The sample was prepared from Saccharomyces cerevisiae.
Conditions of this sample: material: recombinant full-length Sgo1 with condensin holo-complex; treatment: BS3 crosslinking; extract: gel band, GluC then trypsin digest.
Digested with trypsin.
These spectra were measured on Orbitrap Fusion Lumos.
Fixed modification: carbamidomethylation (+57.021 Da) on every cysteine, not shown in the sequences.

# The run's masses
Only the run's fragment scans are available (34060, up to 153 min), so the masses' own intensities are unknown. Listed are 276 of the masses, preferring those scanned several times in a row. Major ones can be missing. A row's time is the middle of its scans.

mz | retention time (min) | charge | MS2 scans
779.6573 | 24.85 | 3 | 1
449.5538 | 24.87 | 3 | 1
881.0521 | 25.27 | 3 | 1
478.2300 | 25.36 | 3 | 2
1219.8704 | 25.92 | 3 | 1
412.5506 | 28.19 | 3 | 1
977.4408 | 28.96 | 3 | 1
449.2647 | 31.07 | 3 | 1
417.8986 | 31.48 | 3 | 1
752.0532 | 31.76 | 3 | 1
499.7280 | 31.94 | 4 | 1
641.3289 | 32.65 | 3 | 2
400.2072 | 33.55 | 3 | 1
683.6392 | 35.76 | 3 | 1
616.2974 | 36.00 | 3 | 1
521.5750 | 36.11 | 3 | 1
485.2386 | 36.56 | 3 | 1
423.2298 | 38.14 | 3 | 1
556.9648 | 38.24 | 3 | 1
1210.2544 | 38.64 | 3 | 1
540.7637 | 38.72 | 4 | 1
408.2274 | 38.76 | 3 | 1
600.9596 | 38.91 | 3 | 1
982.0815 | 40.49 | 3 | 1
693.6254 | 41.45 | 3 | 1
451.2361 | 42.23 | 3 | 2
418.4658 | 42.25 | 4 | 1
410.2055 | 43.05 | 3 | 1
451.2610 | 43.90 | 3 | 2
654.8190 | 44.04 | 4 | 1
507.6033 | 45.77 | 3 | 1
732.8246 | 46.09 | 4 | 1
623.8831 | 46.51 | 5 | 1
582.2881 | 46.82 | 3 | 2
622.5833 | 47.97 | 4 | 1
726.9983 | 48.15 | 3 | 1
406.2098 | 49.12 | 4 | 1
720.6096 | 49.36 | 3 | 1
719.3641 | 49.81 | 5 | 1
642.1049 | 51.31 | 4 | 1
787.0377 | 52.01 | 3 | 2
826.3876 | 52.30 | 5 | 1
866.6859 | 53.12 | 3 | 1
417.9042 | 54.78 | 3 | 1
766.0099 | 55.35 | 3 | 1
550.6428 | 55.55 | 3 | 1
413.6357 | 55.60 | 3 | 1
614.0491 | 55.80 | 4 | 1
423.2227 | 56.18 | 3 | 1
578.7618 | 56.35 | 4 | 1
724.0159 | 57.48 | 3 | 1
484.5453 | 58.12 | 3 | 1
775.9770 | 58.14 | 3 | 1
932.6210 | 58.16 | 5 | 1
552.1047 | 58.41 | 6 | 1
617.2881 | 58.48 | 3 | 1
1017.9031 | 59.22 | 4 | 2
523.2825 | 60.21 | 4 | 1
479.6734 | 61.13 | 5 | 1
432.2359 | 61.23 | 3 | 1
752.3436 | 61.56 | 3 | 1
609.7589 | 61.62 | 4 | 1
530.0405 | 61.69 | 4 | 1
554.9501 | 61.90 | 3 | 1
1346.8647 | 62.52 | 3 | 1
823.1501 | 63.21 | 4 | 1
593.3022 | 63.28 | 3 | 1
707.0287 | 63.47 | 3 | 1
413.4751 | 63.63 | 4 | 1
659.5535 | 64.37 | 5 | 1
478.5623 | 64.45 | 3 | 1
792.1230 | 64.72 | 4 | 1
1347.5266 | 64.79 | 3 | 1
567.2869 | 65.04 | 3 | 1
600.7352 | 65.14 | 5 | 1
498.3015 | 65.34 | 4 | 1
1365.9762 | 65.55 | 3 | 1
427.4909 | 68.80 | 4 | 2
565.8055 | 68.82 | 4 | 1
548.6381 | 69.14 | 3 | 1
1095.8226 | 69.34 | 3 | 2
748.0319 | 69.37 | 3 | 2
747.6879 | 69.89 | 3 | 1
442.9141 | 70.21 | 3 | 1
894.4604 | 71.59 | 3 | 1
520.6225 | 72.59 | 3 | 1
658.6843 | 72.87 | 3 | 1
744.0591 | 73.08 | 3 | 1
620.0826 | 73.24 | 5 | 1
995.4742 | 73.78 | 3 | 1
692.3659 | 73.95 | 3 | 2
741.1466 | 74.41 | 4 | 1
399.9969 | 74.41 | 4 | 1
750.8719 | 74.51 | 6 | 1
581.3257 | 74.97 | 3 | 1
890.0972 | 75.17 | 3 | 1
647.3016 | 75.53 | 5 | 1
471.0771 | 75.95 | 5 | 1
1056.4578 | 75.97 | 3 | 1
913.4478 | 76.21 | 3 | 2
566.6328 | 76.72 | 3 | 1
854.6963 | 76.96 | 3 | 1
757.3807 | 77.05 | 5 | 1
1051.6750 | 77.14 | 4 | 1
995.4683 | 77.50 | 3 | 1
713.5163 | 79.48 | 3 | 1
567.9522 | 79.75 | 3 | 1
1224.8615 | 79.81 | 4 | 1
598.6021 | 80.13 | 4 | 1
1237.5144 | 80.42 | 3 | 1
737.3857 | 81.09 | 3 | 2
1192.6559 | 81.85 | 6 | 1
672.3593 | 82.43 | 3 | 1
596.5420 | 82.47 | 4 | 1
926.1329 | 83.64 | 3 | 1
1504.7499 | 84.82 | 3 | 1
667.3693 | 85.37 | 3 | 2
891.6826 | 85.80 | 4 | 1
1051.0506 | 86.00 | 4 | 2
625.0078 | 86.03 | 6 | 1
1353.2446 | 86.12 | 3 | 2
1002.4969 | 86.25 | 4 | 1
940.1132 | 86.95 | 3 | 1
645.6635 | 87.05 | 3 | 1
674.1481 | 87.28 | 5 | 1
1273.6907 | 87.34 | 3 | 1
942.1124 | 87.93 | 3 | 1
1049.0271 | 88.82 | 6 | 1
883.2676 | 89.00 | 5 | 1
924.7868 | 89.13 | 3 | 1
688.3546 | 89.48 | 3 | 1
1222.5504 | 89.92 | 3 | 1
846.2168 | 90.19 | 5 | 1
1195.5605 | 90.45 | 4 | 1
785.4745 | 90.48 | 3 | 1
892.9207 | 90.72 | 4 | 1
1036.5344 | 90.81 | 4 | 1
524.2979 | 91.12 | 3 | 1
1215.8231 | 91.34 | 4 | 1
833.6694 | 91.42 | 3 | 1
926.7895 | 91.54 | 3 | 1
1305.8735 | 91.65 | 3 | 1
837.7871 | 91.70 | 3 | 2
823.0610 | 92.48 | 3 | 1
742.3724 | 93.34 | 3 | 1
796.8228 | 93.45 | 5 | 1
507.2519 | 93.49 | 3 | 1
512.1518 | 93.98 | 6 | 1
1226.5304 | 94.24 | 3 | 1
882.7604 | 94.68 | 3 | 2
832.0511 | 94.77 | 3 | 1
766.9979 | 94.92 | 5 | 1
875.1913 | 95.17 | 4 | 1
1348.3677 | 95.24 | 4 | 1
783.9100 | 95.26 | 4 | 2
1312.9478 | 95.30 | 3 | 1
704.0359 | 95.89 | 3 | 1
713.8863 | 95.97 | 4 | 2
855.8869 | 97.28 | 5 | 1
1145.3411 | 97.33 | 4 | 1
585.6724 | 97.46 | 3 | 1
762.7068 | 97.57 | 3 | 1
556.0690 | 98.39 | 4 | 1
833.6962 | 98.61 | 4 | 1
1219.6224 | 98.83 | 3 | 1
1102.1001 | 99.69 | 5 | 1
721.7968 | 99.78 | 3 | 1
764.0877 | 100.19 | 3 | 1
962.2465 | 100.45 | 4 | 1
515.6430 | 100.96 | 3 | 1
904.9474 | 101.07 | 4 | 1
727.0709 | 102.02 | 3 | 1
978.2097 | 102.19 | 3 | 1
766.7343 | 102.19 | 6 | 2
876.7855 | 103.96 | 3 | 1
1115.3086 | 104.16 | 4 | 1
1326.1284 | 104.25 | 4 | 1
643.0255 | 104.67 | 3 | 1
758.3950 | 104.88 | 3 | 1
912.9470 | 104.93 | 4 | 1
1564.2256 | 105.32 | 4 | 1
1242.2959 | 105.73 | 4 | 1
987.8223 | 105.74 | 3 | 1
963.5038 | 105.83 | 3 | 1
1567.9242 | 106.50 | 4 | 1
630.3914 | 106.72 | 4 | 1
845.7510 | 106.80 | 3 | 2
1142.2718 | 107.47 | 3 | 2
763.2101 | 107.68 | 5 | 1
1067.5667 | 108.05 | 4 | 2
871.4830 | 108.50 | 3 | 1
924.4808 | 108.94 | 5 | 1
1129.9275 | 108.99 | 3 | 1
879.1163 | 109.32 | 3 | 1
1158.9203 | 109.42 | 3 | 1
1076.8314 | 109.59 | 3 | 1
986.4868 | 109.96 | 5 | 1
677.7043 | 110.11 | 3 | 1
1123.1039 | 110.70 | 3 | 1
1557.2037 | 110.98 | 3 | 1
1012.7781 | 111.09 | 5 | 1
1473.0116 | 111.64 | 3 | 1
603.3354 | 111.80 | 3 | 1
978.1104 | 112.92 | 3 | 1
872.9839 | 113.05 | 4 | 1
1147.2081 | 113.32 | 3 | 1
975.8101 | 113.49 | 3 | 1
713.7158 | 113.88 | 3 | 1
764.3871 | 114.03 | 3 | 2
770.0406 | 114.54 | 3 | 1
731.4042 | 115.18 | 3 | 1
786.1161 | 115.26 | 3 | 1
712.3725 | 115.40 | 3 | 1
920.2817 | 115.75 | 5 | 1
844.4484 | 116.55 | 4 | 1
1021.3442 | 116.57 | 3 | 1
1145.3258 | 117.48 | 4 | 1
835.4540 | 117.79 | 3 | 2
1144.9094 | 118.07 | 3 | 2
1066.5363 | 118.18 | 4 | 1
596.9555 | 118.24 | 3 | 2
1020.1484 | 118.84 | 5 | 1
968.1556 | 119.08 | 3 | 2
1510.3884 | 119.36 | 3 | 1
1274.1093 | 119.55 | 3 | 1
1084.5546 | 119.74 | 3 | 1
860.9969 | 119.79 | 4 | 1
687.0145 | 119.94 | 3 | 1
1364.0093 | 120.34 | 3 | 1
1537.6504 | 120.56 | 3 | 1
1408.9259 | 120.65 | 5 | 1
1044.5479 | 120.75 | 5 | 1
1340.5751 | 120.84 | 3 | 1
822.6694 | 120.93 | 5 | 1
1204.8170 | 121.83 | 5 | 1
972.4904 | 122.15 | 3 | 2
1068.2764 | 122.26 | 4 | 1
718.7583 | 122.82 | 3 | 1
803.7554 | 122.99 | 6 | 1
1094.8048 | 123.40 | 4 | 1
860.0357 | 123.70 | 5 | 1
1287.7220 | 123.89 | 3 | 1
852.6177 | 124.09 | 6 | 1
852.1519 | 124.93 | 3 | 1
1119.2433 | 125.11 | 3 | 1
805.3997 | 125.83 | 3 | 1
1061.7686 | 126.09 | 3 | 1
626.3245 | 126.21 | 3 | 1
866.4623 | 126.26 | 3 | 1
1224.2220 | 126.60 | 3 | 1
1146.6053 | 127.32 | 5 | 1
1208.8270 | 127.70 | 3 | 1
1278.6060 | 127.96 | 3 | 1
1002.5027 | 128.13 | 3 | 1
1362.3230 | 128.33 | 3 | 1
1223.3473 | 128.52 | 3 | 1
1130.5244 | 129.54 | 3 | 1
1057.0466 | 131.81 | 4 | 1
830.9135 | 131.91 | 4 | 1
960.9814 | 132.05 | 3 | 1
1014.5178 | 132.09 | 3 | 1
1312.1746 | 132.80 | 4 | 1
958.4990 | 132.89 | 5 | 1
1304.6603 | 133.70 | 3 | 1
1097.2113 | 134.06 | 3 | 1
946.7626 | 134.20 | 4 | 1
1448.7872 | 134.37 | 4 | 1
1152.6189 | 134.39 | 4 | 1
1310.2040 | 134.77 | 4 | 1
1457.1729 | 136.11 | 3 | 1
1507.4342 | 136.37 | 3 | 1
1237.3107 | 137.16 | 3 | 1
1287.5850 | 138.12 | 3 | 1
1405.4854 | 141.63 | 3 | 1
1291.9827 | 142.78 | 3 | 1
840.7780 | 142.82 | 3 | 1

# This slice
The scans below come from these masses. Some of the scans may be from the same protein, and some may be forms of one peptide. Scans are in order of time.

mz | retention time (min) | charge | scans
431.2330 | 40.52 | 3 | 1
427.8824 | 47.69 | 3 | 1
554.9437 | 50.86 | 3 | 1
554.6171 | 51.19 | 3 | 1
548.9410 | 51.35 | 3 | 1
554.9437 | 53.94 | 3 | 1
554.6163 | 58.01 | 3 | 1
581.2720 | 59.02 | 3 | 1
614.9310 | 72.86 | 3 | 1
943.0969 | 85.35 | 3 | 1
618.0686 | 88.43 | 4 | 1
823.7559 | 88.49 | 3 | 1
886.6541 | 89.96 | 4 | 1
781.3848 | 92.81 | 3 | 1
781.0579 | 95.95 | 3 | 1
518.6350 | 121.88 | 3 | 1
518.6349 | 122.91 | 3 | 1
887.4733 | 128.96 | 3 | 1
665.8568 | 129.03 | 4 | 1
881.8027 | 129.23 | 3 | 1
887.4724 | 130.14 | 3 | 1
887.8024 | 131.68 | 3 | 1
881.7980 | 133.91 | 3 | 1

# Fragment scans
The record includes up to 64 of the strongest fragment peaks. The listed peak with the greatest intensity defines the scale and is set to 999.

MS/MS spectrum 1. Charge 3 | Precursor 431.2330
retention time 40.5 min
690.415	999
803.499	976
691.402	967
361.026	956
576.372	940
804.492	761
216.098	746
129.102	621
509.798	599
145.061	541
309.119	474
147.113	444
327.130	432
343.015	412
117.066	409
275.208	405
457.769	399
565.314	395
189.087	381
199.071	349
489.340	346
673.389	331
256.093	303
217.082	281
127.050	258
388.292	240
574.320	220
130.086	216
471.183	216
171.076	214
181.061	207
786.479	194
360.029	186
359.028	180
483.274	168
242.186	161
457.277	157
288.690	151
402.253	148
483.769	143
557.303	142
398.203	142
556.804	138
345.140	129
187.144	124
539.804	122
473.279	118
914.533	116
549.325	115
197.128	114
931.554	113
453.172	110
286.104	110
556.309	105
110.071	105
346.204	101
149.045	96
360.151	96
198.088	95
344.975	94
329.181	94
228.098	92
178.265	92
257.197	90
Match: GSESQLNSTLKK (confidence 99%)
From: Condensin complex subunit 1 (YCS4, Q06156)
Peaks accounted for: 117.066: a2; 127.050: b2-H2O; 129.102: y1-H2O; 130.086: y1-NH3; 145.061: b2; 147.113: y1; 171.076: internal-ST-H2O; 189.087: internal-ST; 198.088: internal-SQ-H2O; 199.071: internal-SE-H2O; 216.098: internal-SQ; 217.082: internal-SE; 242.186: internal-LK; 256.093: b3-H2O; 257.197: y2-H2O; 275.208: y2; 288.690: y5++; 327.130: internal-ESQ-H2O; 329.181: internal-SQL; 345.140: internal-ESQ; 388.292: y3; 402.253: y7++; 457.277: y8-H2O++; 457.769: y8-NH3++; 471.183: b5-H2O; 489.340: y4; 509.798: y9++; 565.314: y10-H2O++; 574.320: y10++; 576.372: y5; 673.389: y6-NH3; 690.415: y6; 786.479: y7-NH3; 803.499: y7; 914.533: y8-NH3; 931.554: y8

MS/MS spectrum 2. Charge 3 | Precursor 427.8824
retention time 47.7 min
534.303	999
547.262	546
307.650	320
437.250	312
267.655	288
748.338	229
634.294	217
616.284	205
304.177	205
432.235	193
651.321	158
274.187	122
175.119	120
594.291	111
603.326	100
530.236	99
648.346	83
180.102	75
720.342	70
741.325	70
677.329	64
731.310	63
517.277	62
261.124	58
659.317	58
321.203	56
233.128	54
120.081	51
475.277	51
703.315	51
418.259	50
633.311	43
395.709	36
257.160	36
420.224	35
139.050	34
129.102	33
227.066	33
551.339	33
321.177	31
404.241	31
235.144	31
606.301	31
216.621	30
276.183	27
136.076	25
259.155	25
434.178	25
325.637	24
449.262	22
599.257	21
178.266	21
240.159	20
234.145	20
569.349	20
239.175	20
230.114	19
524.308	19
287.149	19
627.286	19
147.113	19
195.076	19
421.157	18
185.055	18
Match: RFQDSNPYVR (confidence 99%)
From: Condensin complex subunit 1 (YCS4, Q06156)
Peaks accounted for: 120.081: imm. F; 136.076: imm. Y; 175.119: y1; 216.621: b3++; 233.128: internal-PY-CO; 257.160: y2-NH3; 261.124: internal-PY; 267.655: y4++; 274.187: y2; 276.183: a2; 287.149: b2-NH3; 304.177: b2; 404.241: a3; 420.224: y3-NH3; 432.235: b3; 437.250: y3; 517.277: y4-NH3; 530.236: b4-NH3; 534.303: y4; 547.262: b4; 606.301: a5; 616.284: b5-H2O; 634.294: b5; 648.346: y5; 720.342: a6; 731.310: b6-NH3; 748.338: b6

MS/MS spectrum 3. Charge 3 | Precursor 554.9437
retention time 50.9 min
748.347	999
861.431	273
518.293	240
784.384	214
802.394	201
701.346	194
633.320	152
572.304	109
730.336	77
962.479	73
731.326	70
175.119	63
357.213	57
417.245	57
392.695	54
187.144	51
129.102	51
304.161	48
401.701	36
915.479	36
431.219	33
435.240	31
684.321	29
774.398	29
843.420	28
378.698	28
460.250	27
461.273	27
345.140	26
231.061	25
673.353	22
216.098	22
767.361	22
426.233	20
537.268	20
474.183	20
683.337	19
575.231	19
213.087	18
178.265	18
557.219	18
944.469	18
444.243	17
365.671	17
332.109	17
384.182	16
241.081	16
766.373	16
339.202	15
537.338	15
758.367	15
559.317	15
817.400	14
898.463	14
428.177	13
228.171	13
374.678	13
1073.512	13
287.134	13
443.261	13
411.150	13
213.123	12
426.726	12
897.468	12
Match: KVESQETLN(+0.98)DTIER (confidence 99%)
From: Condensin complex subunit 1 (YCS4, Q06156)
Peaks accounted for: 175.119: y1; 216.098: internal-SQ; 228.171: b2; 231.061: internal-N(+0.98)D; 287.134: y2-NH3; 304.161: y2; 332.109: internal-N(+0.98)DT; 339.202: b3-H2O; 345.140: internal-ESQ; 357.213: b3; 365.671: y6-H2O++; 374.678: y6++; 392.695: b7-H2O++; 401.701: b7++; 417.245: y3; 426.233: b4-H2O; 431.219: y7++; 444.243: b4; 474.183: internal-ESQE; 518.293: y4; 572.304: b5; 633.320: y5; 673.353: a6; 683.337: b6-H2O; 684.321: b6-NH3; 701.346: b6; 730.336: y6-H2O; 731.326: y6-NH3; 748.347: y6; 774.398: a7; 784.384: b7-H2O; 802.394: b7; 843.420: y7-H2O; 861.431: y7; 897.468: b8-H2O; 898.463: b8-H2O isotope; 915.479: b8; 944.469: y8-H2O; 962.479: y8; 1073.512: y9-H2O

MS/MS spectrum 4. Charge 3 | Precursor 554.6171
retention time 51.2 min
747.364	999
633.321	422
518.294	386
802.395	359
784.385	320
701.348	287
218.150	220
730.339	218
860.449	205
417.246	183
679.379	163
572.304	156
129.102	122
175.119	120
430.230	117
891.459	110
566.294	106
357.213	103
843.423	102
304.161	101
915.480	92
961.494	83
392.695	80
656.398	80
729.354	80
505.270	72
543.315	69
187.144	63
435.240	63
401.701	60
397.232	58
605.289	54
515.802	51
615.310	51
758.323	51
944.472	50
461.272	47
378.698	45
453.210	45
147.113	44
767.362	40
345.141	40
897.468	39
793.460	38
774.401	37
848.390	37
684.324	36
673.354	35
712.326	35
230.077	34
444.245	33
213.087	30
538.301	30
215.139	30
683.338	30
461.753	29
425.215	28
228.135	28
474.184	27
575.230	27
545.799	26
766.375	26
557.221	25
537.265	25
Against scan 3, the neutral mass is about 0.98 Da lighter. Shared peaks include that scan's b7, b7++, b8, y1, y2, y3, y4 and y5. Moved by the same mass: that scan's y6 to 747.364, y7 to 860.449, y8 to 961.494.
Match: KVESQETLNDTIER (confidence 99%)
From: Condensin complex subunit 1 (YCS4, Q06156)
Peaks accounted for: 175.119: y1; 187.144: internal-TL-CO; 215.139: internal-TL; 228.135: internal-LN; 230.077: internal-ND; 304.161: y2; 345.141: internal-ESQ; 357.213: b3; 392.695: b7-H2O++; 401.701: b7++; 417.246: y3; 444.245: b4; 474.184: internal-ESQE; 518.294: y4; 537.265: y9-NH3++; 572.304: b5; 615.310: y5-H2O; 633.321: y5; 673.354: a6; 683.338: b6-H2O; 684.324: b6-NH3; 701.348: b6; 729.354: y6-H2O; 730.339: y6-NH3; 747.364: y6; 774.401: a7; 784.385: b7-H2O; 802.395: b7; 843.423: y7-NH3; 860.449: y7; 897.468: b8-H2O; 915.480: b8; 944.472: y8-NH3; 961.494: y8

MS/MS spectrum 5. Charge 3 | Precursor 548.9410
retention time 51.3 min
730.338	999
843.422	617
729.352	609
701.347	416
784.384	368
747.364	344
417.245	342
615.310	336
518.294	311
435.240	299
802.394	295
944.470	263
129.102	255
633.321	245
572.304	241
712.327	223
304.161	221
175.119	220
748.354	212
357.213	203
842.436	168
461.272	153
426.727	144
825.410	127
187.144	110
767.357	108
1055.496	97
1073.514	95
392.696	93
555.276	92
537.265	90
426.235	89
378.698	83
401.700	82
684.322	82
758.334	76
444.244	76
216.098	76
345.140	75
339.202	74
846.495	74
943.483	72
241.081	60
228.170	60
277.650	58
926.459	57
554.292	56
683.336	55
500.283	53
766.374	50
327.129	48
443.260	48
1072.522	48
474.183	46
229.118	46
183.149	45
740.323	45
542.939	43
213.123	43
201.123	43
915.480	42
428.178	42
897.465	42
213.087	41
Compared with scan 4, this peptide measures about 17.03 Da lighter. Recurring here: that scan's b7, b7++, b8, y1, y2, y3, y4 and y5. Shifted by that mass: scan 4's y6 to 730.338, y7 to 843.422, y8 to 944.470.
Match: KVESQETLN(-17.03)DTIER (confidence 75%)
From: Condensin complex subunit 1 (YCS4, Q06156), if the peptide is right
Peaks accounted for: 175.119: y1; 201.123: internal-VE-CO; 216.098: internal-SQ; 228.170: b2; 229.118: internal-VE; 277.650: b5-H2O++; 304.161: y2; 327.129: internal-ESQ-H2O; 339.202: b3-H2O; 345.140: internal-ESQ; 357.213: b3; 392.696: b7-H2O++; 401.700: b7++; 417.245: y3; 426.235: b4-H2O; 444.244: b4; 474.183: internal-ESQE; 500.283: y4-H2O; 518.294: y4; 542.939: precursor-H2O+++; 554.292: b5-H2O; 555.276: b5-NH3; 572.304: b5; 615.310: y5-H2O; 633.321: y5; 683.336: b6-H2O; 684.322: b6-NH3; 701.347: b6; 712.327: y6-H2O; 730.338: y6; 784.384: b7-H2O; 802.394: b7; 825.410: y7-H2O; 843.422: y7; 897.465: b8-H2O; 915.480: b8; 926.459: y8-H2O; 944.470: y8; 1055.496: y9-H2O; 1073.514: y9

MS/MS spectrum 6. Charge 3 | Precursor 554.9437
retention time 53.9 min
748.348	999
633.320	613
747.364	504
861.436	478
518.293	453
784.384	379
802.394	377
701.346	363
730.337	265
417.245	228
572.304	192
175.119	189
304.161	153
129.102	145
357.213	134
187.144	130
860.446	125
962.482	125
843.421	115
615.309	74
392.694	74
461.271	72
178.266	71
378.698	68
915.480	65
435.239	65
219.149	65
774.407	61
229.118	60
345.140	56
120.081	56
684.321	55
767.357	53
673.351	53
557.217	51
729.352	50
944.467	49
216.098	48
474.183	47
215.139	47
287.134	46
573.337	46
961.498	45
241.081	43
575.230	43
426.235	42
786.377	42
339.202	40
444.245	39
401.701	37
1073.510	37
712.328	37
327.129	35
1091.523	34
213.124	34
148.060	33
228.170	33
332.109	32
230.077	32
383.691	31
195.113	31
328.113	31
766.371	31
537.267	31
Same precursor as scan 3, but 3 min later. The peaks in common include scan 3's y1, y2, y3, y4, y5, y6, y7 and y8.
Match: KVESQETLN(+0.98)DTIER (confidence 95%)
From: Condensin complex subunit 1 (YCS4, Q06156)
Peaks accounted for: 175.119: y1; 187.144: internal-TL-CO; 215.139: internal-TL; 216.098: internal-SQ; 228.170: b2; 229.118: internal-VE; 287.134: y2-NH3; 304.161: y2; 327.129: internal-ESQ-H2O; 332.109: internal-N(+0.98)DT; 339.202: b3-H2O; 345.140: internal-ESQ; 357.213: b3; 392.694: b7-H2O++; 401.701: b7++; 417.245: y3; 426.235: b4-H2O; 444.245: b4; 474.183: internal-ESQE; 518.293: y4; 572.304: b5; 615.309: y5-H2O; 633.320: y5; 673.351: a6; 684.321: b6-NH3; 701.346: b6; 730.337: y6-H2O; 748.348: y6; 784.384: b7-H2O; 802.394: b7; 843.421: y7-H2O; 861.436: y7; 915.480: b8; 944.467: y8-H2O; 962.482: y8; 1073.510: y9-H2O; 1091.523: y9

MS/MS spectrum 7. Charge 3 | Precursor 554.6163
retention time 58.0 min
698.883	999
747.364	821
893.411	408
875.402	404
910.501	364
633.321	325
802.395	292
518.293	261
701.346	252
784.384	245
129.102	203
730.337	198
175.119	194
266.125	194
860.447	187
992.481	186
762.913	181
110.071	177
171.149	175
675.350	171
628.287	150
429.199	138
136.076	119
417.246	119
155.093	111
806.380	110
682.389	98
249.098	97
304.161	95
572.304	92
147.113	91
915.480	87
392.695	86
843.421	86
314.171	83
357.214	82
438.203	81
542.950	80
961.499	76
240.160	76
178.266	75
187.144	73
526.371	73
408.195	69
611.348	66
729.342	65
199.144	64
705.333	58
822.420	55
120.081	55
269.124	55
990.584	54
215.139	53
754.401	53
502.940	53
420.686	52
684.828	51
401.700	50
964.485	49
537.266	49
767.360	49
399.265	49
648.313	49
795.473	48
The same precursor as scan 4, but 7 min later. Shared peaks include scan 4's y1, y2, y3, y4, y5, y6, y7 and y8.
Match: KVESQETLNDTIER (confidence 99%)
From: Condensin complex subunit 1 (YCS4, Q06156)
Peaks accounted for: 175.119: y1; 304.161: y2; 357.214: b3; 392.695: b7-H2O++; 401.700: b7++; 417.246: y3; 518.293: y4; 572.304: b5; 633.321: y5; 701.346: b6; 730.337: y6-NH3; 747.364: y6; 784.384: b7-H2O; 802.395: b7; 843.421: y7-NH3; 860.447: y7; 915.480: b8; 961.499: y8

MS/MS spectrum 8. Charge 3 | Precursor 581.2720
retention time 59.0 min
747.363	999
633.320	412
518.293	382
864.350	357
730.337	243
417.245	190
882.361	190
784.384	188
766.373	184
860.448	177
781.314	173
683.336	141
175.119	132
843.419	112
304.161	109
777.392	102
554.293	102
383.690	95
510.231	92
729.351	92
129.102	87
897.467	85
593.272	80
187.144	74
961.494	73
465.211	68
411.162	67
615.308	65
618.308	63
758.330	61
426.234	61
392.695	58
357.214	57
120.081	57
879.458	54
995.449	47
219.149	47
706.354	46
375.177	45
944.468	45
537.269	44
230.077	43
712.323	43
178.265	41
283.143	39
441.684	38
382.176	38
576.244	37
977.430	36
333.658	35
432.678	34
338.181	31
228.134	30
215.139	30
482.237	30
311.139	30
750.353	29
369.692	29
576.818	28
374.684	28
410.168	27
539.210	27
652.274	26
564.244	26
Compared with scan 4, this peptide measures about 79.96 Da heavier. Shared peaks include that scan's y1, y2, y3, y4, y5, y6, y7 and y8. Moved by the same mass, divided by the ion's charge: scan 4's b5 to 652.274, b6 to 781.314, b7 to 882.361, b7++ to 441.684, b8 to 995.449.
Match: KVES(+79.97)QETLNDTIER (confidence 98%)
From: Condensin complex subunit 1 (YCS4, Q06156)
Peaks accounted for: 175.119: y1; 187.144: internal-TL-CO; 215.139: internal-TL; 228.134: internal-LN; 230.077: internal-ND; 304.161: y2; 357.214: b3; 392.695: b7-H3PO4++; 417.245: y3; 426.234: b4-H3PO4; 432.678: b7-H2O++; 441.684: b7++; 518.293: y4; 554.293: b5-H3PO4; 615.308: y5-H2O; 633.320: y5; 652.274: b5; 683.336: b6-H3PO4; 729.351: y6-H2O; 730.337: y6-NH3; 747.363: y6; 781.314: b6; 784.384: b7-H3PO4; 843.419: y7-NH3; 860.448: y7; 864.350: b7-H2O; 882.361: b7; 897.467: b8-H3PO4; 944.468: y8-NH3; 961.494: y8; 977.430: b8-H2O; 995.449: b8

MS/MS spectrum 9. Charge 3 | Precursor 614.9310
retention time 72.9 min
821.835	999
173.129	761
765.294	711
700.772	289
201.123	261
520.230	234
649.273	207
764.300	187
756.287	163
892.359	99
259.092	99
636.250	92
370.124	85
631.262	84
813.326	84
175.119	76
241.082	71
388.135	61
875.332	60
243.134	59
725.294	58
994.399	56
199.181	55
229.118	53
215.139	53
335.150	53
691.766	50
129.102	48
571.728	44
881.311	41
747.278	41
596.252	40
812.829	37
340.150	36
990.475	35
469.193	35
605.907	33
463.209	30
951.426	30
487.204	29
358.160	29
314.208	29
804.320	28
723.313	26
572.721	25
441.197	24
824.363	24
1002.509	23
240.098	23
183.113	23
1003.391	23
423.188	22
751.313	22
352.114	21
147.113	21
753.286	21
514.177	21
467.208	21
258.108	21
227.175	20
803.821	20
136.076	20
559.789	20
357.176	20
Match: SLIEEEVEQDEGQCR with a sodium ion in place of a proton (+21.982 Da); the site is not settled (confidence 90%)
From: Condensin complex subunit 1 (YCS4, Q06156)
Peaks accounted for: 173.129: a2; 175.119: y1; 183.113: b2-H2O; 199.181: internal-LI-CO; 201.123: b2; 215.139: internal-IE-CO; 227.175: internal-LI; 229.118: internal-VE; 240.098: internal-EQ-H2O; 241.082: internal-EE-H2O; 243.134: internal-IE; 258.108: internal-EQ; 259.092: internal-EE; 314.208: b3; 335.150: y2; 357.176: internal-VEQ; 463.209: y3; 520.230: y4; 631.262: y5-H2O; 636.250: y10++; 649.273: y5; 691.766: y11-H2O++; 700.772: y11++; 723.313: b6; 747.278: y6-NH3; 756.287: y12-H2O++; 764.300: y6; 765.294: y12++; 812.829: y13-H2O++; 813.326: y13-NH3++; 821.835: y13++; 875.332: y7-NH3; 892.359: y7; 951.426: b8; 1003.391: y8-H2O

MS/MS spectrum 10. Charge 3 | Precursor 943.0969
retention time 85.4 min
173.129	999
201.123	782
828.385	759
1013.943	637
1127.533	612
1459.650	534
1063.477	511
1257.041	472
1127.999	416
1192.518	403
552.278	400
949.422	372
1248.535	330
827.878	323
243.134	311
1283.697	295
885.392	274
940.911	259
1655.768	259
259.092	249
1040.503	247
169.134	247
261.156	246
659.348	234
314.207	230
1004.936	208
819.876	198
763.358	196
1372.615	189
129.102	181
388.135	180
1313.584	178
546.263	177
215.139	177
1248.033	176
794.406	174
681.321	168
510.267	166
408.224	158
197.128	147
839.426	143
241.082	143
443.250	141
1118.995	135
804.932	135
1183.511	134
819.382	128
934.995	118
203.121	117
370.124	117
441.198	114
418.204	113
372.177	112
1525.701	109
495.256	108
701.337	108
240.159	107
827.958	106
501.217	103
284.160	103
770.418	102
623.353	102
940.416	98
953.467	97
Match: SLIEEEVEQDEGQCRTELEGSFNK at M+1 (confidence 99%)
From: Condensin complex subunit 1 (YCS4, Q06156)
Peaks accounted for: 129.102: y1-H2O; 173.129: a2; 201.123: b2; 215.139: internal-IE-CO; 241.082: internal-EE-H2O; 243.134: internal-IE; 259.092: internal-EE; 261.156: y2; 314.207: b3; 370.124: internal-EEE-H2O; 372.177: internal-IEE; 388.135: internal-EEE; 408.224: y3; 443.250: b4; 495.256: y4; 501.217: internal-IEEE; 552.278: y5; 681.321: y6; 701.337: b6; 763.358: y13++; 794.406: y7; 827.878: y14++; 828.385: y14++ isotope; 885.392: y15++; 940.416: y16-H2O++; 940.911: y16-NH3++; 949.422: y16++; 1004.936: y17-H2O++; 1013.943: y17++; 1063.477: y18++; 1118.995: y19-H2O++; 1127.999: y19++; 1183.511: y20-H2O++; 1192.518: y20++; 1248.033: y21-H2O++; 1248.535: y21-NH3++; 1257.041: y21++; 1313.584: y22++; 1525.701: y13

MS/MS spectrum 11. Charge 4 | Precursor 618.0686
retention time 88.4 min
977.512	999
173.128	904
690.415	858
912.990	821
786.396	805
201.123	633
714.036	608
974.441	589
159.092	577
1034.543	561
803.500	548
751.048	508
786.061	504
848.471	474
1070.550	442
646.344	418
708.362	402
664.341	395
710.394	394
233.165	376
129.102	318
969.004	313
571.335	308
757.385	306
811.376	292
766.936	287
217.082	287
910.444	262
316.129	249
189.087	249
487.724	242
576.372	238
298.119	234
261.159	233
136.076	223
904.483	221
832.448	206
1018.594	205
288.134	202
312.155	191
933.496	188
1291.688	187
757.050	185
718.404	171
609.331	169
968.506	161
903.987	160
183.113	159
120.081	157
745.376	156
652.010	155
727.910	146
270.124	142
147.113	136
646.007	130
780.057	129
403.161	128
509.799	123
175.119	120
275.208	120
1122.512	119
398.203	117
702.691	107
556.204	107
Relative to scan 1, the neutral mass is about 1177.57 Da heavier. Shared peaks include that scan's y1, y2, y5, y6, y7 and y9++.
Match: LSEWEEYLKGSESQLNSTLKK (confidence 99%)
From: Condensin complex subunit 1 (YCS4, Q06156)
Peaks accounted for: 129.102: y1-H2O; 136.076: imm. Y; 147.113: y1; 159.092: imm. W; 173.128: a2; 183.113: b2-H2O; 189.087: internal-ST; 201.123: b2; 217.082: internal-SE; 275.208: y2; 288.134: internal-EW-CO; 298.119: internal-EW-H2O; 312.155: b3-H2O; 316.129: internal-EW; 403.161: internal-SEW; 509.799: y9++; 576.372: y5; 646.344: y12++; 652.010: y17+++; 690.415: y6; 710.394: y13++; 714.036: y18+++; 757.050: y19+++; 757.385: y19+++ isotope; 766.936: y14++; 786.061: y20+++; 786.396: y20+++ isotope; 803.500: y7; 848.471: y15++; 903.987: y16-H2O++; 904.483: y16-NH3++; 912.990: y16++; 968.506: y17-H2O++; 969.004: y17-NH3++; 977.512: y17++; 1018.594: y9; 1070.550: y18++; 1291.688: y12

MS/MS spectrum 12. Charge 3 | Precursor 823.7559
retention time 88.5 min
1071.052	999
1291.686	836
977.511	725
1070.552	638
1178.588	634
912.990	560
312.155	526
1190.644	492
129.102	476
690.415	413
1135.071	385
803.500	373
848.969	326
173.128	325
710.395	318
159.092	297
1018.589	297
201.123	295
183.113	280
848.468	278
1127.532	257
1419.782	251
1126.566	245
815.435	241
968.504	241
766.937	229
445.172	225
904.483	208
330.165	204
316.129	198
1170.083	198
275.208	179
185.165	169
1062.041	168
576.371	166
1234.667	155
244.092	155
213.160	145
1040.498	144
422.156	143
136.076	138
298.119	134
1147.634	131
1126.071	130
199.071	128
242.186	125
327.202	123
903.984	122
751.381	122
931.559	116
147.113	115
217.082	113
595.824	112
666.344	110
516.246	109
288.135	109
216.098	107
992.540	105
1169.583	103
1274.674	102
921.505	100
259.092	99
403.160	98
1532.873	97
The same neutral mass as scan 11, in a different charge state and at about the same time. Recurring here: that scan's y9, y12, y13++, y14++, y15++, y16++, y17++ and y18++.
Match: LSEWEEYLKGSESQLNSTLKK (confidence 99%)
From: Condensin complex subunit 1 (YCS4, Q06156)
Peaks accounted for: 129.102: y1-H2O; 136.076: imm. Y; 147.113: y1; 159.092: imm. W; 173.128: a2; 183.113: b2-H2O; 199.071: internal-SE-H2O; 201.123: b2; 216.098: internal-SQ; 217.082: internal-SE; 242.186: internal-LK; 259.092: internal-EE; 275.208: y2; 288.135: internal-EW-CO; 298.119: internal-EW-H2O; 312.155: b3-H2O; 316.129: internal-EW; 330.165: b3; 403.160: internal-SEW; 422.156: internal-EEY; 445.172: internal-EWE; 516.246: b4; 576.371: y5; 690.415: y6; 710.395: y13++; 766.937: y14++; 803.500: y7; 848.468: y15++; 848.969: y15++ isotope; 903.984: y16-H2O++; 904.483: y16-NH3++; 912.990: y16++; 931.559: y8; 968.504: y17-H2O++; 977.511: y17++; 1018.589: y9; 1062.041: y18-NH3++; 1070.552: y18++; 1071.052: y18++ isotope; 1126.071: y19-H2O++; 1126.566: y19-NH3++; 1135.071: y19++; 1147.634: y10; 1169.583: y20-H2O++; 1170.083: y20-NH3++; 1234.667: y11; 1291.686: y12; 1419.782: y13; 1532.873: y14

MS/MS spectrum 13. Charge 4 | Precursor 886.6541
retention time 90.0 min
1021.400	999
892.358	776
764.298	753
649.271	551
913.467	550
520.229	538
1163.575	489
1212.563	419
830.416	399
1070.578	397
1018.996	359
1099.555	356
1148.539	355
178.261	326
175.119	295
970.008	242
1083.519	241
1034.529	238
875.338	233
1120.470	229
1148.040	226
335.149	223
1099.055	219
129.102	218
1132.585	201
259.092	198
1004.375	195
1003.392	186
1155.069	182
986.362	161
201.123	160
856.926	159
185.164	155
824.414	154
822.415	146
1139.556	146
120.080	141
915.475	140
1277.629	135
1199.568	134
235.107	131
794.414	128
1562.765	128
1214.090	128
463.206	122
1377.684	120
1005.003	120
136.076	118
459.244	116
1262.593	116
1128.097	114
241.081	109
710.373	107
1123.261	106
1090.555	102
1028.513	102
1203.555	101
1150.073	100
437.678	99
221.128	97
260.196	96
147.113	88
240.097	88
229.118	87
Match: KVESQETLNDTIERS(+79.97)LIEEEVEQDEGQCR (confidence 45%) / KVESQETLNDT(+79.97)IERSLIEEEVEQDEGQCR (confidence 20%) / KVES(+79.97)QETLNDTIERSLIEEEVEQDEGQCR (confidence 20%) / KVESQET(+79.97)LNDTIERSLIEEEVEQDEGQCR (confidence 5%)
The site of the modification is ambiguous.
From: Condensin complex subunit 1 (YCS4, Q06156)
Peaks accounted for (first sequence): 175.119: y1; 201.123: internal-VE-CO; 229.118: internal-VE; 241.081: internal-EE-H2O; 259.092: internal-EE; 335.149: y2; 437.678: y7-H2O++; 463.206: y3; 520.229: y4; 649.271: y5; 764.298: y6; 822.415: b14++; 856.926: b15-H3PO4++; 875.338: y7-NH3; 892.358: y7; 913.467: b16-H3PO4++; 915.475: b8; 970.008: b17-H3PO4++; 1003.392: y8-H2O; 1004.375: y8-NH3; 1018.996: b17++; 1021.400: y8; 1034.529: b18-H3PO4++; 1083.519: b18++; 1099.055: b19-H3PO4++; 1099.555: b19-H3PO4++ isotope; 1120.470: y9; 1148.040: b19++; 1148.539: b19++ isotope; 1163.575: b20-H3PO4++; 1203.555: b20-H2O++; 1212.563: b20++; 1277.629: b22-H3PO4++

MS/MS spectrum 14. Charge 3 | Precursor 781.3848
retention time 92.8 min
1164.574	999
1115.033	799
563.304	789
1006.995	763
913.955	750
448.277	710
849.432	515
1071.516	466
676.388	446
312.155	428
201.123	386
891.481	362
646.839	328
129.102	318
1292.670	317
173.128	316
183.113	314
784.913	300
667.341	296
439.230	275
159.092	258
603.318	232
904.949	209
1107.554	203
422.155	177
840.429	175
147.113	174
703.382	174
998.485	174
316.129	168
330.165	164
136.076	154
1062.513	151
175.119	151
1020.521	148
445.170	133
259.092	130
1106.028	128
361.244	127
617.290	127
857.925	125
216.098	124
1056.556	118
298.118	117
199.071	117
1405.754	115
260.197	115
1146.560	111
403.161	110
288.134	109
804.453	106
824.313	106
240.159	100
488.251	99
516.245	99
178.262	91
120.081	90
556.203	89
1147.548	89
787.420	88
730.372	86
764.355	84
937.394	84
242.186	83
Against scan 11, this peptide measures about 127.11 Da lighter. Shared peaks include scan 11's b2 and y1. Shifted by that mass, divided by the ion's charge: scan 11's y6 to 563.304 (y5 here), y7 to 676.388 (y6 here), y9 to 891.481 (y8 here), y12 to 1164.574 (y11 here), y13++ to 646.839 (y12++ here).
Match: LSEWEEYLKGSESQLN(+0.98)STLK (confidence 99%)
From: Condensin complex subunit 1 (YCS4, Q06156)
Peaks accounted for: 129.102: y1-H2O; 136.076: imm. Y; 147.113: y1; 159.092: imm. W; 173.128: a2; 183.113: b2-H2O; 201.123: b2; 216.098: internal-SQ; 242.186: y2-H2O; 259.092: internal-EE; 260.197: y2; 288.134: internal-EW-CO; 298.118: internal-EW-H2O; 312.155: b3-H2O; 316.129: internal-EW; 330.165: b3; 361.244: y3; 403.161: internal-SEW; 422.155: internal-EEY; 445.170: internal-EWE; 448.277: y4; 488.251: a4; 516.245: b4; 563.304: y5; 646.839: y12++; 676.388: y6; 703.382: y13++; 784.913: y14++; 787.420: y7-NH3; 804.453: y7; 840.429: y15-H2O++; 849.432: y15++; 891.481: y8; 904.949: y16-H2O++; 913.955: y16++; 937.394: b7; 998.485: y17-NH3++; 1006.995: y17++; 1020.521: y9; 1062.513: y18-H2O++; 1071.516: y18++; 1106.028: y19-H2O++; 1107.554: y10; 1115.033: y19++; 1146.560: y11-H2O; 1147.548: y11-NH3; 1164.574: y11; 1292.670: y12; 1405.754: y13

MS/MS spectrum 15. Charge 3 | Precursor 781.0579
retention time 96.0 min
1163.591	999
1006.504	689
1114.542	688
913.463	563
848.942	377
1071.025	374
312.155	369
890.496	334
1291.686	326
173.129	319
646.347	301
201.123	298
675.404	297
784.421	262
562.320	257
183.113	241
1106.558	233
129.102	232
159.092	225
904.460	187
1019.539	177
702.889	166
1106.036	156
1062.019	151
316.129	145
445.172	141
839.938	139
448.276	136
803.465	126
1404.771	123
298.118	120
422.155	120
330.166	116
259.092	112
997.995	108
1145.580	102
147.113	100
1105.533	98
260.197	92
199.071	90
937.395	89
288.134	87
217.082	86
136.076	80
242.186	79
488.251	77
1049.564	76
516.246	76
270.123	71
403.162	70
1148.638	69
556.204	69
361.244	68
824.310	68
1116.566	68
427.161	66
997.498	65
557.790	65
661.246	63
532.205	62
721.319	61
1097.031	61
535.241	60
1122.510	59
Against scan 14, this peptide measures about 0.98 Da lighter. Shared peaks include that scan's b2, b3, b4, b7, y1, y2, y3 and y4. Moved by the same mass: that scan's y5 to 562.320, y6 to 675.404, y7 to 803.465, y8 to 890.496, y9 to 1019.539.
Match: LSEWEEYLKGSESQLNSTLK (confidence 99%)
From: Condensin complex subunit 1 (YCS4, Q06156)
Peaks accounted for: 129.102: y1-H2O; 136.076: imm. Y; 147.113: y1; 159.092: imm. W; 173.129: a2; 183.113: b2-H2O; 199.071: internal-SE-H2O; 201.123: b2; 217.082: internal-SE; 242.186: y2-H2O; 259.092: internal-EE; 260.197: y2; 288.134: internal-EW-CO; 298.118: internal-EW-H2O; 312.155: b3-H2O; 316.129: internal-EW; 330.166: b3; 361.244: y3; 403.162: internal-SEW; 422.155: internal-EEY; 427.161: internal-EWE-H2O; 445.172: internal-EWE; 448.276: y4; 488.251: a4; 516.246: b4; 532.205: internal-SEWE; 535.241: internal-EEYL; 562.320: y5; 646.347: y12++; 675.404: y6; 702.889: y13++; 784.421: y14++; 803.465: y7; 839.938: y15-H2O++; 848.942: y15++; 890.496: y8; 904.460: y16-H2O++; 913.463: y16++; 937.395: b7; 997.498: y17-H2O++; 997.995: y17-NH3++; 1006.504: y17++; 1019.539: y9; 1062.019: y18-H2O++; 1071.025: y18++; 1105.533: y19-H2O++; 1106.036: y19-NH3++; 1114.542: y19++; 1145.580: y11-H2O; 1163.591: y11; 1291.686: y12; 1404.771: y13

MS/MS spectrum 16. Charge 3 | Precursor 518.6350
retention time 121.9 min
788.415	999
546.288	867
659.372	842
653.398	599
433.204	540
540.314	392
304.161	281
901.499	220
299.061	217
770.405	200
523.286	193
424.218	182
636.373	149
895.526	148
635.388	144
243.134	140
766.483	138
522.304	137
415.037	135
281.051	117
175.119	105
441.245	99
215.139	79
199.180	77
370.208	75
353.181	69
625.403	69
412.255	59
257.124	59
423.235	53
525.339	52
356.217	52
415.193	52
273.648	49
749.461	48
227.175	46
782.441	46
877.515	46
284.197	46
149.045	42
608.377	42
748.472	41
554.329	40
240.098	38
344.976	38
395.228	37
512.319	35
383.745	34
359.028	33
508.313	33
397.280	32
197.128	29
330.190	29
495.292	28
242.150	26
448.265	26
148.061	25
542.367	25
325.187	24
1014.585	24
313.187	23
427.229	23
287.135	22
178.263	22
Match: QQIAVLIELLEER (confidence 99%)
From: Condensin complex subunit 1 (YCS4, Q06156)
Peaks accounted for: 175.119: y1; 199.180: internal-LI-CO; 215.139: internal-IE-CO; 227.175: internal-LI; 240.098: b2-NH3; 242.150: internal-QI; 243.134: internal-IE; 257.124: b2; 273.648: y4++; 284.197: internal-IAV; 287.135: y2-NH3; 304.161: y2; 313.187: internal-QIA; 330.190: y5++; 353.181: b3-NH3; 356.217: internal-LIE; 370.208: b3; 397.280: internal-IAVL; 412.255: internal-QIAV; 415.193: y3-H2O; 423.235: b4-H2O; 424.218: b4-NH3; 433.204: y3; 441.245: b4; 512.319: a5; 522.304: b5-H2O; 523.286: b5-NH3; 540.314: b5; 546.288: y4; 625.403: a6; 635.388: b6-H2O; 636.373: b6-NH3; 653.398: b6; 659.372: y5; 748.472: b7-H2O; 749.461: b7-NH3; 766.483: b7; 770.405: y6-H2O; 788.415: y6; 877.515: b8-H2O; 895.526: b8; 901.499: y7; 1014.585: y8

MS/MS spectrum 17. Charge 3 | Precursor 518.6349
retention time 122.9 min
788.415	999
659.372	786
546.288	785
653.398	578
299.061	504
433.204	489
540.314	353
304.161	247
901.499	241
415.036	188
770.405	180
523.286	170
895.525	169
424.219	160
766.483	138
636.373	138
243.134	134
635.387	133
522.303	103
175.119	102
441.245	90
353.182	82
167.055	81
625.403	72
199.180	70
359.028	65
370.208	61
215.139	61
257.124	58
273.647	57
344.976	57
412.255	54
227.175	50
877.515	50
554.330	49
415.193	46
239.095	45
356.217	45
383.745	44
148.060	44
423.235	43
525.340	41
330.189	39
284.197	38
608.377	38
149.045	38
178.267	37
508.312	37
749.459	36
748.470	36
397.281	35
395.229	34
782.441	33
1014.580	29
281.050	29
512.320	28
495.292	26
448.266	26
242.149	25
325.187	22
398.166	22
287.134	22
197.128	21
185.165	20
The same precursor as scan 16. Recurring here: that scan's y3, y4, y4++, y5, y5++, y6, y7 and y8.
Match: QQIAVLIELLEER (confidence 99%)
From: Condensin complex subunit 1 (YCS4, Q06156)
Peaks accounted for: 175.119: y1; 199.180: internal-LI-CO; 215.139: internal-IE-CO; 227.175: internal-LI; 242.149: internal-QI; 243.134: internal-IE; 257.124: b2; 273.647: y4++; 284.197: internal-IAV; 287.134: y2-NH3; 304.161: y2; 330.189: y5++; 353.182: b3-NH3; 356.217: internal-LIE; 370.208: b3; 397.281: internal-IAVL; 412.255: internal-QIAV; 415.193: y3-H2O; 423.235: b4-H2O; 424.219: b4-NH3; 433.204: y3; 441.245: b4; 512.320: a5; 522.303: b5-H2O; 523.286: b5-NH3; 540.314: b5; 546.288: y4; 625.403: a6; 635.387: b6-H2O; 636.373: b6-NH3; 653.398: b6; 659.372: y5; 748.470: b7-H2O; 749.459: b7-NH3; 766.483: b7; 770.405: y6-H2O; 788.415: y6; 877.515: b8-H2O; 895.525: b8; 901.499: y7; 1014.580: y8

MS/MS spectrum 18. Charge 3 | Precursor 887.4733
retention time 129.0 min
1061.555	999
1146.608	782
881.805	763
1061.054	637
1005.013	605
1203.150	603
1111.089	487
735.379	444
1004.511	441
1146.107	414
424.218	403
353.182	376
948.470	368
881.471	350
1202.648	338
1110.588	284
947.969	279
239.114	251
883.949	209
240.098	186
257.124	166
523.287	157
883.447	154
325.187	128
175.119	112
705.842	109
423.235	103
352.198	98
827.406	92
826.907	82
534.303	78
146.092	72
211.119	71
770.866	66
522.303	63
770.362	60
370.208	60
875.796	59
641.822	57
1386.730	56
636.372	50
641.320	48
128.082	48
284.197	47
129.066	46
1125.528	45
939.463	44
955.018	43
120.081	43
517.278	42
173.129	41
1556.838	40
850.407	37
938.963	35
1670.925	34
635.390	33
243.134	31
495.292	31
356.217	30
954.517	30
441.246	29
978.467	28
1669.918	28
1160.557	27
Relative to scan 16, the neutral mass is about 1106.51 Da heavier. The peaks in common include scan 16's b2, b3, b4 and y1. Shifted by that mass, divided by the ion's charge: scan 16's y4++ to 826.907 (y13++ here), y5++ to 883.447 (y14++ here).
Match: QQIAVLIELLEERFQDSNPYVR (confidence 99%)
From: Condensin complex subunit 1 (YCS4, Q06156)
Peaks accounted for: 120.081: imm. F; 175.119: y1; 239.114: b2-H2O; 240.098: b2-NH3; 243.134: internal-IE; 257.124: b2; 284.197: internal-IAV; 352.198: b3-H2O; 353.182: b3-NH3; 356.217: internal-LIE; 370.208: b3; 423.235: b4-H2O; 424.218: b4-NH3; 441.246: b4; 517.278: y4-NH3; 522.303: b5-H2O; 523.287: b5-NH3; 534.303: y4; 635.390: b6-H2O; 636.372: b6-NH3; 641.320: y10++; 641.822: y10++ isotope; 705.842: y11++; 735.379: y6; 770.362: y12++; 770.866: y12++ isotope; 826.907: y13++; 827.406: y13++ isotope; 850.407: y7; 881.471: precursor-H2O+++; 881.805: precursor-NH3+++; 883.447: y14++; 883.949: y14++ isotope; 938.963: y15-H2O++; 939.463: y15-NH3++; 947.969: y15++; 948.470: y15++ isotope; 954.517: b16-H2O++; 955.018: b16-H2O++ isotope; 978.467: y8; 1004.511: y16++; 1005.013: y16++ isotope; 1061.054: y17++; 1061.555: y17++ isotope; 1110.588: y18++; 1111.089: y18++ isotope; 1125.528: y9; 1146.107: y19++; 1146.608: y19++ isotope; 1202.648: y20++; 1203.150: y20++ isotope

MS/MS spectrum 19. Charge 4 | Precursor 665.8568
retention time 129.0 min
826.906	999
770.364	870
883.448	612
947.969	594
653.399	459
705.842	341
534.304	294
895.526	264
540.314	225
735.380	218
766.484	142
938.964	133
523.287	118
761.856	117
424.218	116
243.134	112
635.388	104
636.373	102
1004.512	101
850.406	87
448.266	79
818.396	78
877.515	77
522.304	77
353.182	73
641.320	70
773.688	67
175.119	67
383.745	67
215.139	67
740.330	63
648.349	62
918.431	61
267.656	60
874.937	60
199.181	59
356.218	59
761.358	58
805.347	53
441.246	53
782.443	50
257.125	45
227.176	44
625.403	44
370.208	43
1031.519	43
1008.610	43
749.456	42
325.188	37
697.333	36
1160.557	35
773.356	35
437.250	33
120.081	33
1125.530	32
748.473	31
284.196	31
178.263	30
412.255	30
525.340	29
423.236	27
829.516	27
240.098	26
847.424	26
The same neutral mass as scan 18, in a different charge state and at about the same time. Shared peaks include scan 18's y9, y10++, y11++, y12++, y13++, y14++, y15++ and y16++.
Match: QQIAVLIELLEERFQDSNPYVR (confidence 99%)
From: Condensin complex subunit 1 (YCS4, Q06156)
Peaks accounted for: 120.081: imm. F; 175.119: y1; 199.181: internal-LI-CO; 215.139: internal-IE-CO; 227.176: internal-LI; 240.098: b2-NH3; 243.134: internal-IE; 257.125: b2; 267.656: y4++; 284.196: internal-IAV; 353.182: b3-NH3; 356.218: internal-LIE; 370.208: b3; 412.255: internal-QIAV; 423.236: b4-H2O; 424.218: b4-NH3; 437.250: y3; 441.246: b4; 522.304: b5-H2O; 523.287: b5-NH3; 534.304: y4; 540.314: b5; 625.403: a6; 635.388: b6-H2O; 636.373: b6-NH3; 641.320: y10++; 648.349: y5; 653.399: b6; 697.333: y11-NH3++; 705.842: y11++; 735.380: y6; 748.473: b7-H2O; 749.456: b7-NH3; 761.358: y12-H2O++; 761.856: y12-NH3++; 766.484: b7; 770.364: y12++; 818.396: y13-NH3++; 826.906: y13++; 850.406: y7; 874.937: y14-NH3++; 877.515: b8-H2O; 883.448: y14++; 895.526: b8; 938.964: y15-H2O++; 947.969: y15++; 1004.512: y16++; 1008.610: b9; 1125.530: y9

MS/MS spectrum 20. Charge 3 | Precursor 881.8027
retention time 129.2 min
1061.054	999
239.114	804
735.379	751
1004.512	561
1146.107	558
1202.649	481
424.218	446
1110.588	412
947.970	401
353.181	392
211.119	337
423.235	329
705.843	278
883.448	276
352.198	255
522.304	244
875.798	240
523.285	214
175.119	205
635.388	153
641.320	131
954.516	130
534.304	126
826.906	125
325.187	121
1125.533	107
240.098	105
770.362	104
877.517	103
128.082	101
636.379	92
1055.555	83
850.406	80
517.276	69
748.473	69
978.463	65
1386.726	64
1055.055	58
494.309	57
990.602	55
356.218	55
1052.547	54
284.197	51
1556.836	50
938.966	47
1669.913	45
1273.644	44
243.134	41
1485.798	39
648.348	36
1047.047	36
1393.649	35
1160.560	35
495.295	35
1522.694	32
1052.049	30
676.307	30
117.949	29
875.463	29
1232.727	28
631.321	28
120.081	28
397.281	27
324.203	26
Relative to scan 18, this peptide measures about 17.01 Da lighter. Shared peaks include scan 18's y13++, y14++, y15++, y16++, y17++, y18++, y19++ and y20++.
Match: (-17.03)-QQIAVLIELLEERFQDSNPYVR (confidence 90%)
From: Condensin complex subunit 1 (YCS4, Q06156)
Peaks accounted for: 120.081: imm. F; 175.119: y1; 240.098: b2; 243.134: internal-IE; 284.197: internal-IAV; 325.187: a3; 353.181: b3; 356.218: internal-LIE; 397.281: internal-IAVL; 424.218: b4; 495.295: a5; 517.276: y4-NH3; 523.285: b5; 534.304: y4; 631.321: y5-NH3; 636.379: b6; 641.320: y10++; 648.348: y5; 705.843: y11++; 735.379: y6; 770.362: y12++; 826.906: y13++; 850.406: y7; 875.798: precursor-H2O+++; 883.448: y14++; 938.966: y15-H2O++; 947.970: y15++; 978.463: y8; 1004.512: y16++; 1052.049: y17-H2O++; 1052.547: y17-NH3++; 1055.555: b18++; 1061.054: y17++; 1110.588: y18++; 1125.533: y9; 1146.107: y19++; 1202.649: y20++; 1393.649: y11-NH3; 1522.694: y12-NH3

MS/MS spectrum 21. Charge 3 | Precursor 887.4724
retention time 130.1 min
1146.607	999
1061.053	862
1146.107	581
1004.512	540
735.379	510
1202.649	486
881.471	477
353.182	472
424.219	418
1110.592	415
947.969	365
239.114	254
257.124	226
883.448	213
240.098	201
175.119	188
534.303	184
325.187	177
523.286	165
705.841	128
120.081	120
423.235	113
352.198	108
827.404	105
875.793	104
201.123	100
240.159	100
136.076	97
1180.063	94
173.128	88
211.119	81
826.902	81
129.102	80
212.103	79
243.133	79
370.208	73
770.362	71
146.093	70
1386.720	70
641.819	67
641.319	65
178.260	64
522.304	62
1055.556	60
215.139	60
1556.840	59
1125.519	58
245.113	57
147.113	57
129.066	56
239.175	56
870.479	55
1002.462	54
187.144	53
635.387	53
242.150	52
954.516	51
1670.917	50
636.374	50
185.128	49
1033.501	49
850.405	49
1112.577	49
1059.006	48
The same precursor as scan 18. The peaks in common include that scan's y13++, y14++, y15++, y16++, y17++, y18++, y19++ and y20++.
Match: QQIAVLIELLEERFQDSNPYVR (confidence 99%)
From: Condensin complex subunit 1 (YCS4, Q06156)
Peaks accounted for: 120.081: imm. F; 136.076: imm. Y; 175.119: y1; 185.128: internal-IA; 212.103: internal-NP; 215.139: internal-IE-CO; 239.114: b2-H2O; 240.098: b2-NH3; 242.150: internal-QI; 243.133: internal-IE; 257.124: b2; 352.198: b3-H2O; 353.182: b3-NH3; 370.208: b3; 423.235: b4-H2O; 424.219: b4-NH3; 522.304: b5-H2O; 523.286: b5-NH3; 534.303: y4; 635.387: b6-H2O; 636.374: b6-NH3; 641.319: y10++; 641.819: y10++ isotope; 705.841: y11++; 735.379: y6; 770.362: y12++; 826.902: y13++; 827.404: y13++ isotope; 850.405: y7; 881.471: precursor-H2O+++; 883.448: y14++; 947.969: y15++; 954.516: b16-H2O++; 1004.512: y16++; 1061.053: y17++; 1110.592: y18++; 1112.577: b19++; 1146.107: y19++; 1146.607: y19++ isotope; 1202.649: y20++

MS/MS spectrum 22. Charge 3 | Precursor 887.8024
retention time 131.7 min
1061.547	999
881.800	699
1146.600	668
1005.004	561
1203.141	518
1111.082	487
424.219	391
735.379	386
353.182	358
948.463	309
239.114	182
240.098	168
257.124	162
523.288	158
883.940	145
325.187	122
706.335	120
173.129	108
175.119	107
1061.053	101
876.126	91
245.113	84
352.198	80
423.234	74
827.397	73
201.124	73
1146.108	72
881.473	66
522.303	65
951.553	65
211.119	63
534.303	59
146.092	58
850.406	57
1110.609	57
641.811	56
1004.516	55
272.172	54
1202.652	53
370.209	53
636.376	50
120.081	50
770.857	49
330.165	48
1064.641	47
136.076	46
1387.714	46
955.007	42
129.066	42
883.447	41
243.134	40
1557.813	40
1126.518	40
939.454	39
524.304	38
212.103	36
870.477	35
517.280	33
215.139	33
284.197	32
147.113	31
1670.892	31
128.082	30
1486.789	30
Against scan 19, this peptide measures about 0.99 Da heavier. Recurring here: that scan's b2, b3, y1, y4, y6 and y7. Shifted by that mass, divided by the ion's charge: scan 19's y9 to 1126.518, y10++ to 641.811, y11++ to 706.335, y12++ to 770.857, y13++ to 827.397.
Match: QQIAVLIELLEERFQ(+0.98)DSNPYVR (confidence 95%)
From: Condensin complex subunit 1 (YCS4, Q06156)
Peaks accounted for: 120.081: imm. F; 136.076: imm. Y; 175.119: y1; 212.103: internal-NP; 215.139: internal-IE-CO; 239.114: b2-H2O; 240.098: b2-NH3; 243.134: internal-IE; 257.124: b2; 284.197: internal-IAV; 352.198: b3-H2O; 353.182: b3-NH3; 370.209: b3; 423.234: b4-H2O; 424.219: b4-NH3; 517.280: y4-NH3; 522.303: b5-H2O; 523.288: b5-NH3; 534.303: y4; 636.376: b6-NH3; 641.811: y10++; 706.335: y11++; 735.379: y6; 770.857: y12++; 827.397: y13++; 850.406: y7; 881.800: precursor-H2O+++; 883.940: y14++; 939.454: y15-H2O++; 948.463: y15++; 955.007: b16-H2O++; 1005.004: y16++; 1061.547: y17++; 1111.082: y18++; 1126.518: y9; 1146.600: y19++; 1203.141: y20++

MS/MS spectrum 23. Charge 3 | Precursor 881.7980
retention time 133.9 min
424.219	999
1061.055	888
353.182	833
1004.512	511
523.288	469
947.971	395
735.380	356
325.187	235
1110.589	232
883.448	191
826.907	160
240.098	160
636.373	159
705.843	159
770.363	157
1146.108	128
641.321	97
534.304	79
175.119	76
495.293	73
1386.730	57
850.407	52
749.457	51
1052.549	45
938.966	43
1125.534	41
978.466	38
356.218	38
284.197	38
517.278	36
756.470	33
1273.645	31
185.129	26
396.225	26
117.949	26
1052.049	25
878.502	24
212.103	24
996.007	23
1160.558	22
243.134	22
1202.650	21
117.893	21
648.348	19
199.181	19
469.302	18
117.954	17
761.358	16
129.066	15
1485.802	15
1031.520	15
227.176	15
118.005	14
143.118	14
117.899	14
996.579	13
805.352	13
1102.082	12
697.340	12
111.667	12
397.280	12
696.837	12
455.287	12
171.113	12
Same precursor as scan 20, but 5 min later. Recurring here: that scan's y13++, y14++, y15++, y16++, y17++, y18++, y19++ and y20++.
Match: (-17.03)-QQIAVLIELLEERFQDSNPYVR (confidence 99%)
From: Condensin complex subunit 1 (YCS4, Q06156)
Peaks accounted for: 143.118: internal-AV-CO; 171.113: internal-AV; 175.119: y1; 185.129: internal-IA; 199.181: internal-LI-CO; 212.103: a2; 227.176: internal-LI; 240.098: b2; 243.134: internal-IE; 284.197: internal-IAV; 325.187: a3; 353.182: b3; 356.218: internal-LIE; 396.225: a4; 397.280: internal-IAVL; 424.219: b4; 455.287: internal-VLIE; 469.302: internal-LIEL; 495.293: a5; 517.278: y4-NH3; 523.288: b5; 534.304: y4; 636.373: b6; 641.321: y10++; 648.348: y5; 696.837: y11-H2O++; 697.340: y11-H2O++ isotope; 705.843: y11++; 735.380: y6; 749.457: b7; 761.358: y12-H2O++; 770.363: y12++; 826.907: y13++; 850.407: y7; 878.502: b8; 883.448: y14++; 938.966: y15-H2O++; 947.971: y15++; 978.466: y8; 996.007: y16-NH3++; 1004.512: y16++; 1052.049: y17-H2O++; 1052.549: y17-NH3++; 1061.055: y17++; 1102.082: y18-NH3++; 1110.589: y18++; 1125.534: y9; 1146.108: y19++; 1202.650: y20++

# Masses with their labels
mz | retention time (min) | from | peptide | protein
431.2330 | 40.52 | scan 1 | GSESQLNSTLKK | YCS4
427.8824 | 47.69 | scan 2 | RFQDSNPYVR | YCS4
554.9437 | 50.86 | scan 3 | KVESQETLN(+0.98)DTIER | YCS4
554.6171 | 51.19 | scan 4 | KVESQETLNDTIER | YCS4
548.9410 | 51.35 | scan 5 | KVESQETLN(-17.03)DTIER (uncertain) | YCS4, if the peptide is right
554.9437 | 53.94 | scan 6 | KVESQETLN(+0.98)DTIER | YCS4
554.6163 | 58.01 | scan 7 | KVESQETLNDTIER | YCS4
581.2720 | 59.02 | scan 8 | KVES(+79.97)QETLNDTIER | YCS4
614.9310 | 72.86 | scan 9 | SLIEEEVEQDEGQCR with a sodium ion in place of a proton (+21.982 Da) (unlocalised) | YCS4
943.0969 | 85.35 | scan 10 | SLIEEEVEQDEGQCRTELEGSFNK at M+1 | YCS4
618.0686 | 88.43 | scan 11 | LSEWEEYLKGSESQLNSTLKK | YCS4
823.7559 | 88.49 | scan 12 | LSEWEEYLKGSESQLNSTLKK | YCS4
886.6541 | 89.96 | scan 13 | KVESQETLNDTIERS(+79.97)LIEEEVEQDEGQCR (site uncertain) | YCS4
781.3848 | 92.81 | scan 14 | LSEWEEYLKGSESQLN(+0.98)STLK | YCS4
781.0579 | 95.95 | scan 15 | LSEWEEYLKGSESQLNSTLK | YCS4
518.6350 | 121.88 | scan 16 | QQIAVLIELLEER | YCS4
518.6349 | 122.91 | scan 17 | QQIAVLIELLEER | YCS4
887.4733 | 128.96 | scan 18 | QQIAVLIELLEERFQDSNPYVR | YCS4
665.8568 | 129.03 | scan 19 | QQIAVLIELLEERFQDSNPYVR | YCS4
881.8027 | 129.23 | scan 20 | (-17.03)-QQIAVLIELLEERFQDSNPYVR | YCS4
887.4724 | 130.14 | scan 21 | QQIAVLIELLEERFQDSNPYVR | YCS4
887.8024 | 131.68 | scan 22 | QQIAVLIELLEERFQ(+0.98)DSNPYVR | YCS4
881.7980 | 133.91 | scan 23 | (-17.03)-QQIAVLIELLEERFQDSNPYVR | YCS4

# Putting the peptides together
- Scans 1, 2, 3, 4, 6, 7, 8, 9, 10, 11, 12, 13, 14, 15, 16, 17, 18, 19, 20, 21, 22 and 23: 10 peptides of Condensin complex subunit 1 (YCS4, Q06156). These scans cover residues 354-375 and 441-498 of its 1176 residues. Scan 5 may belong here too.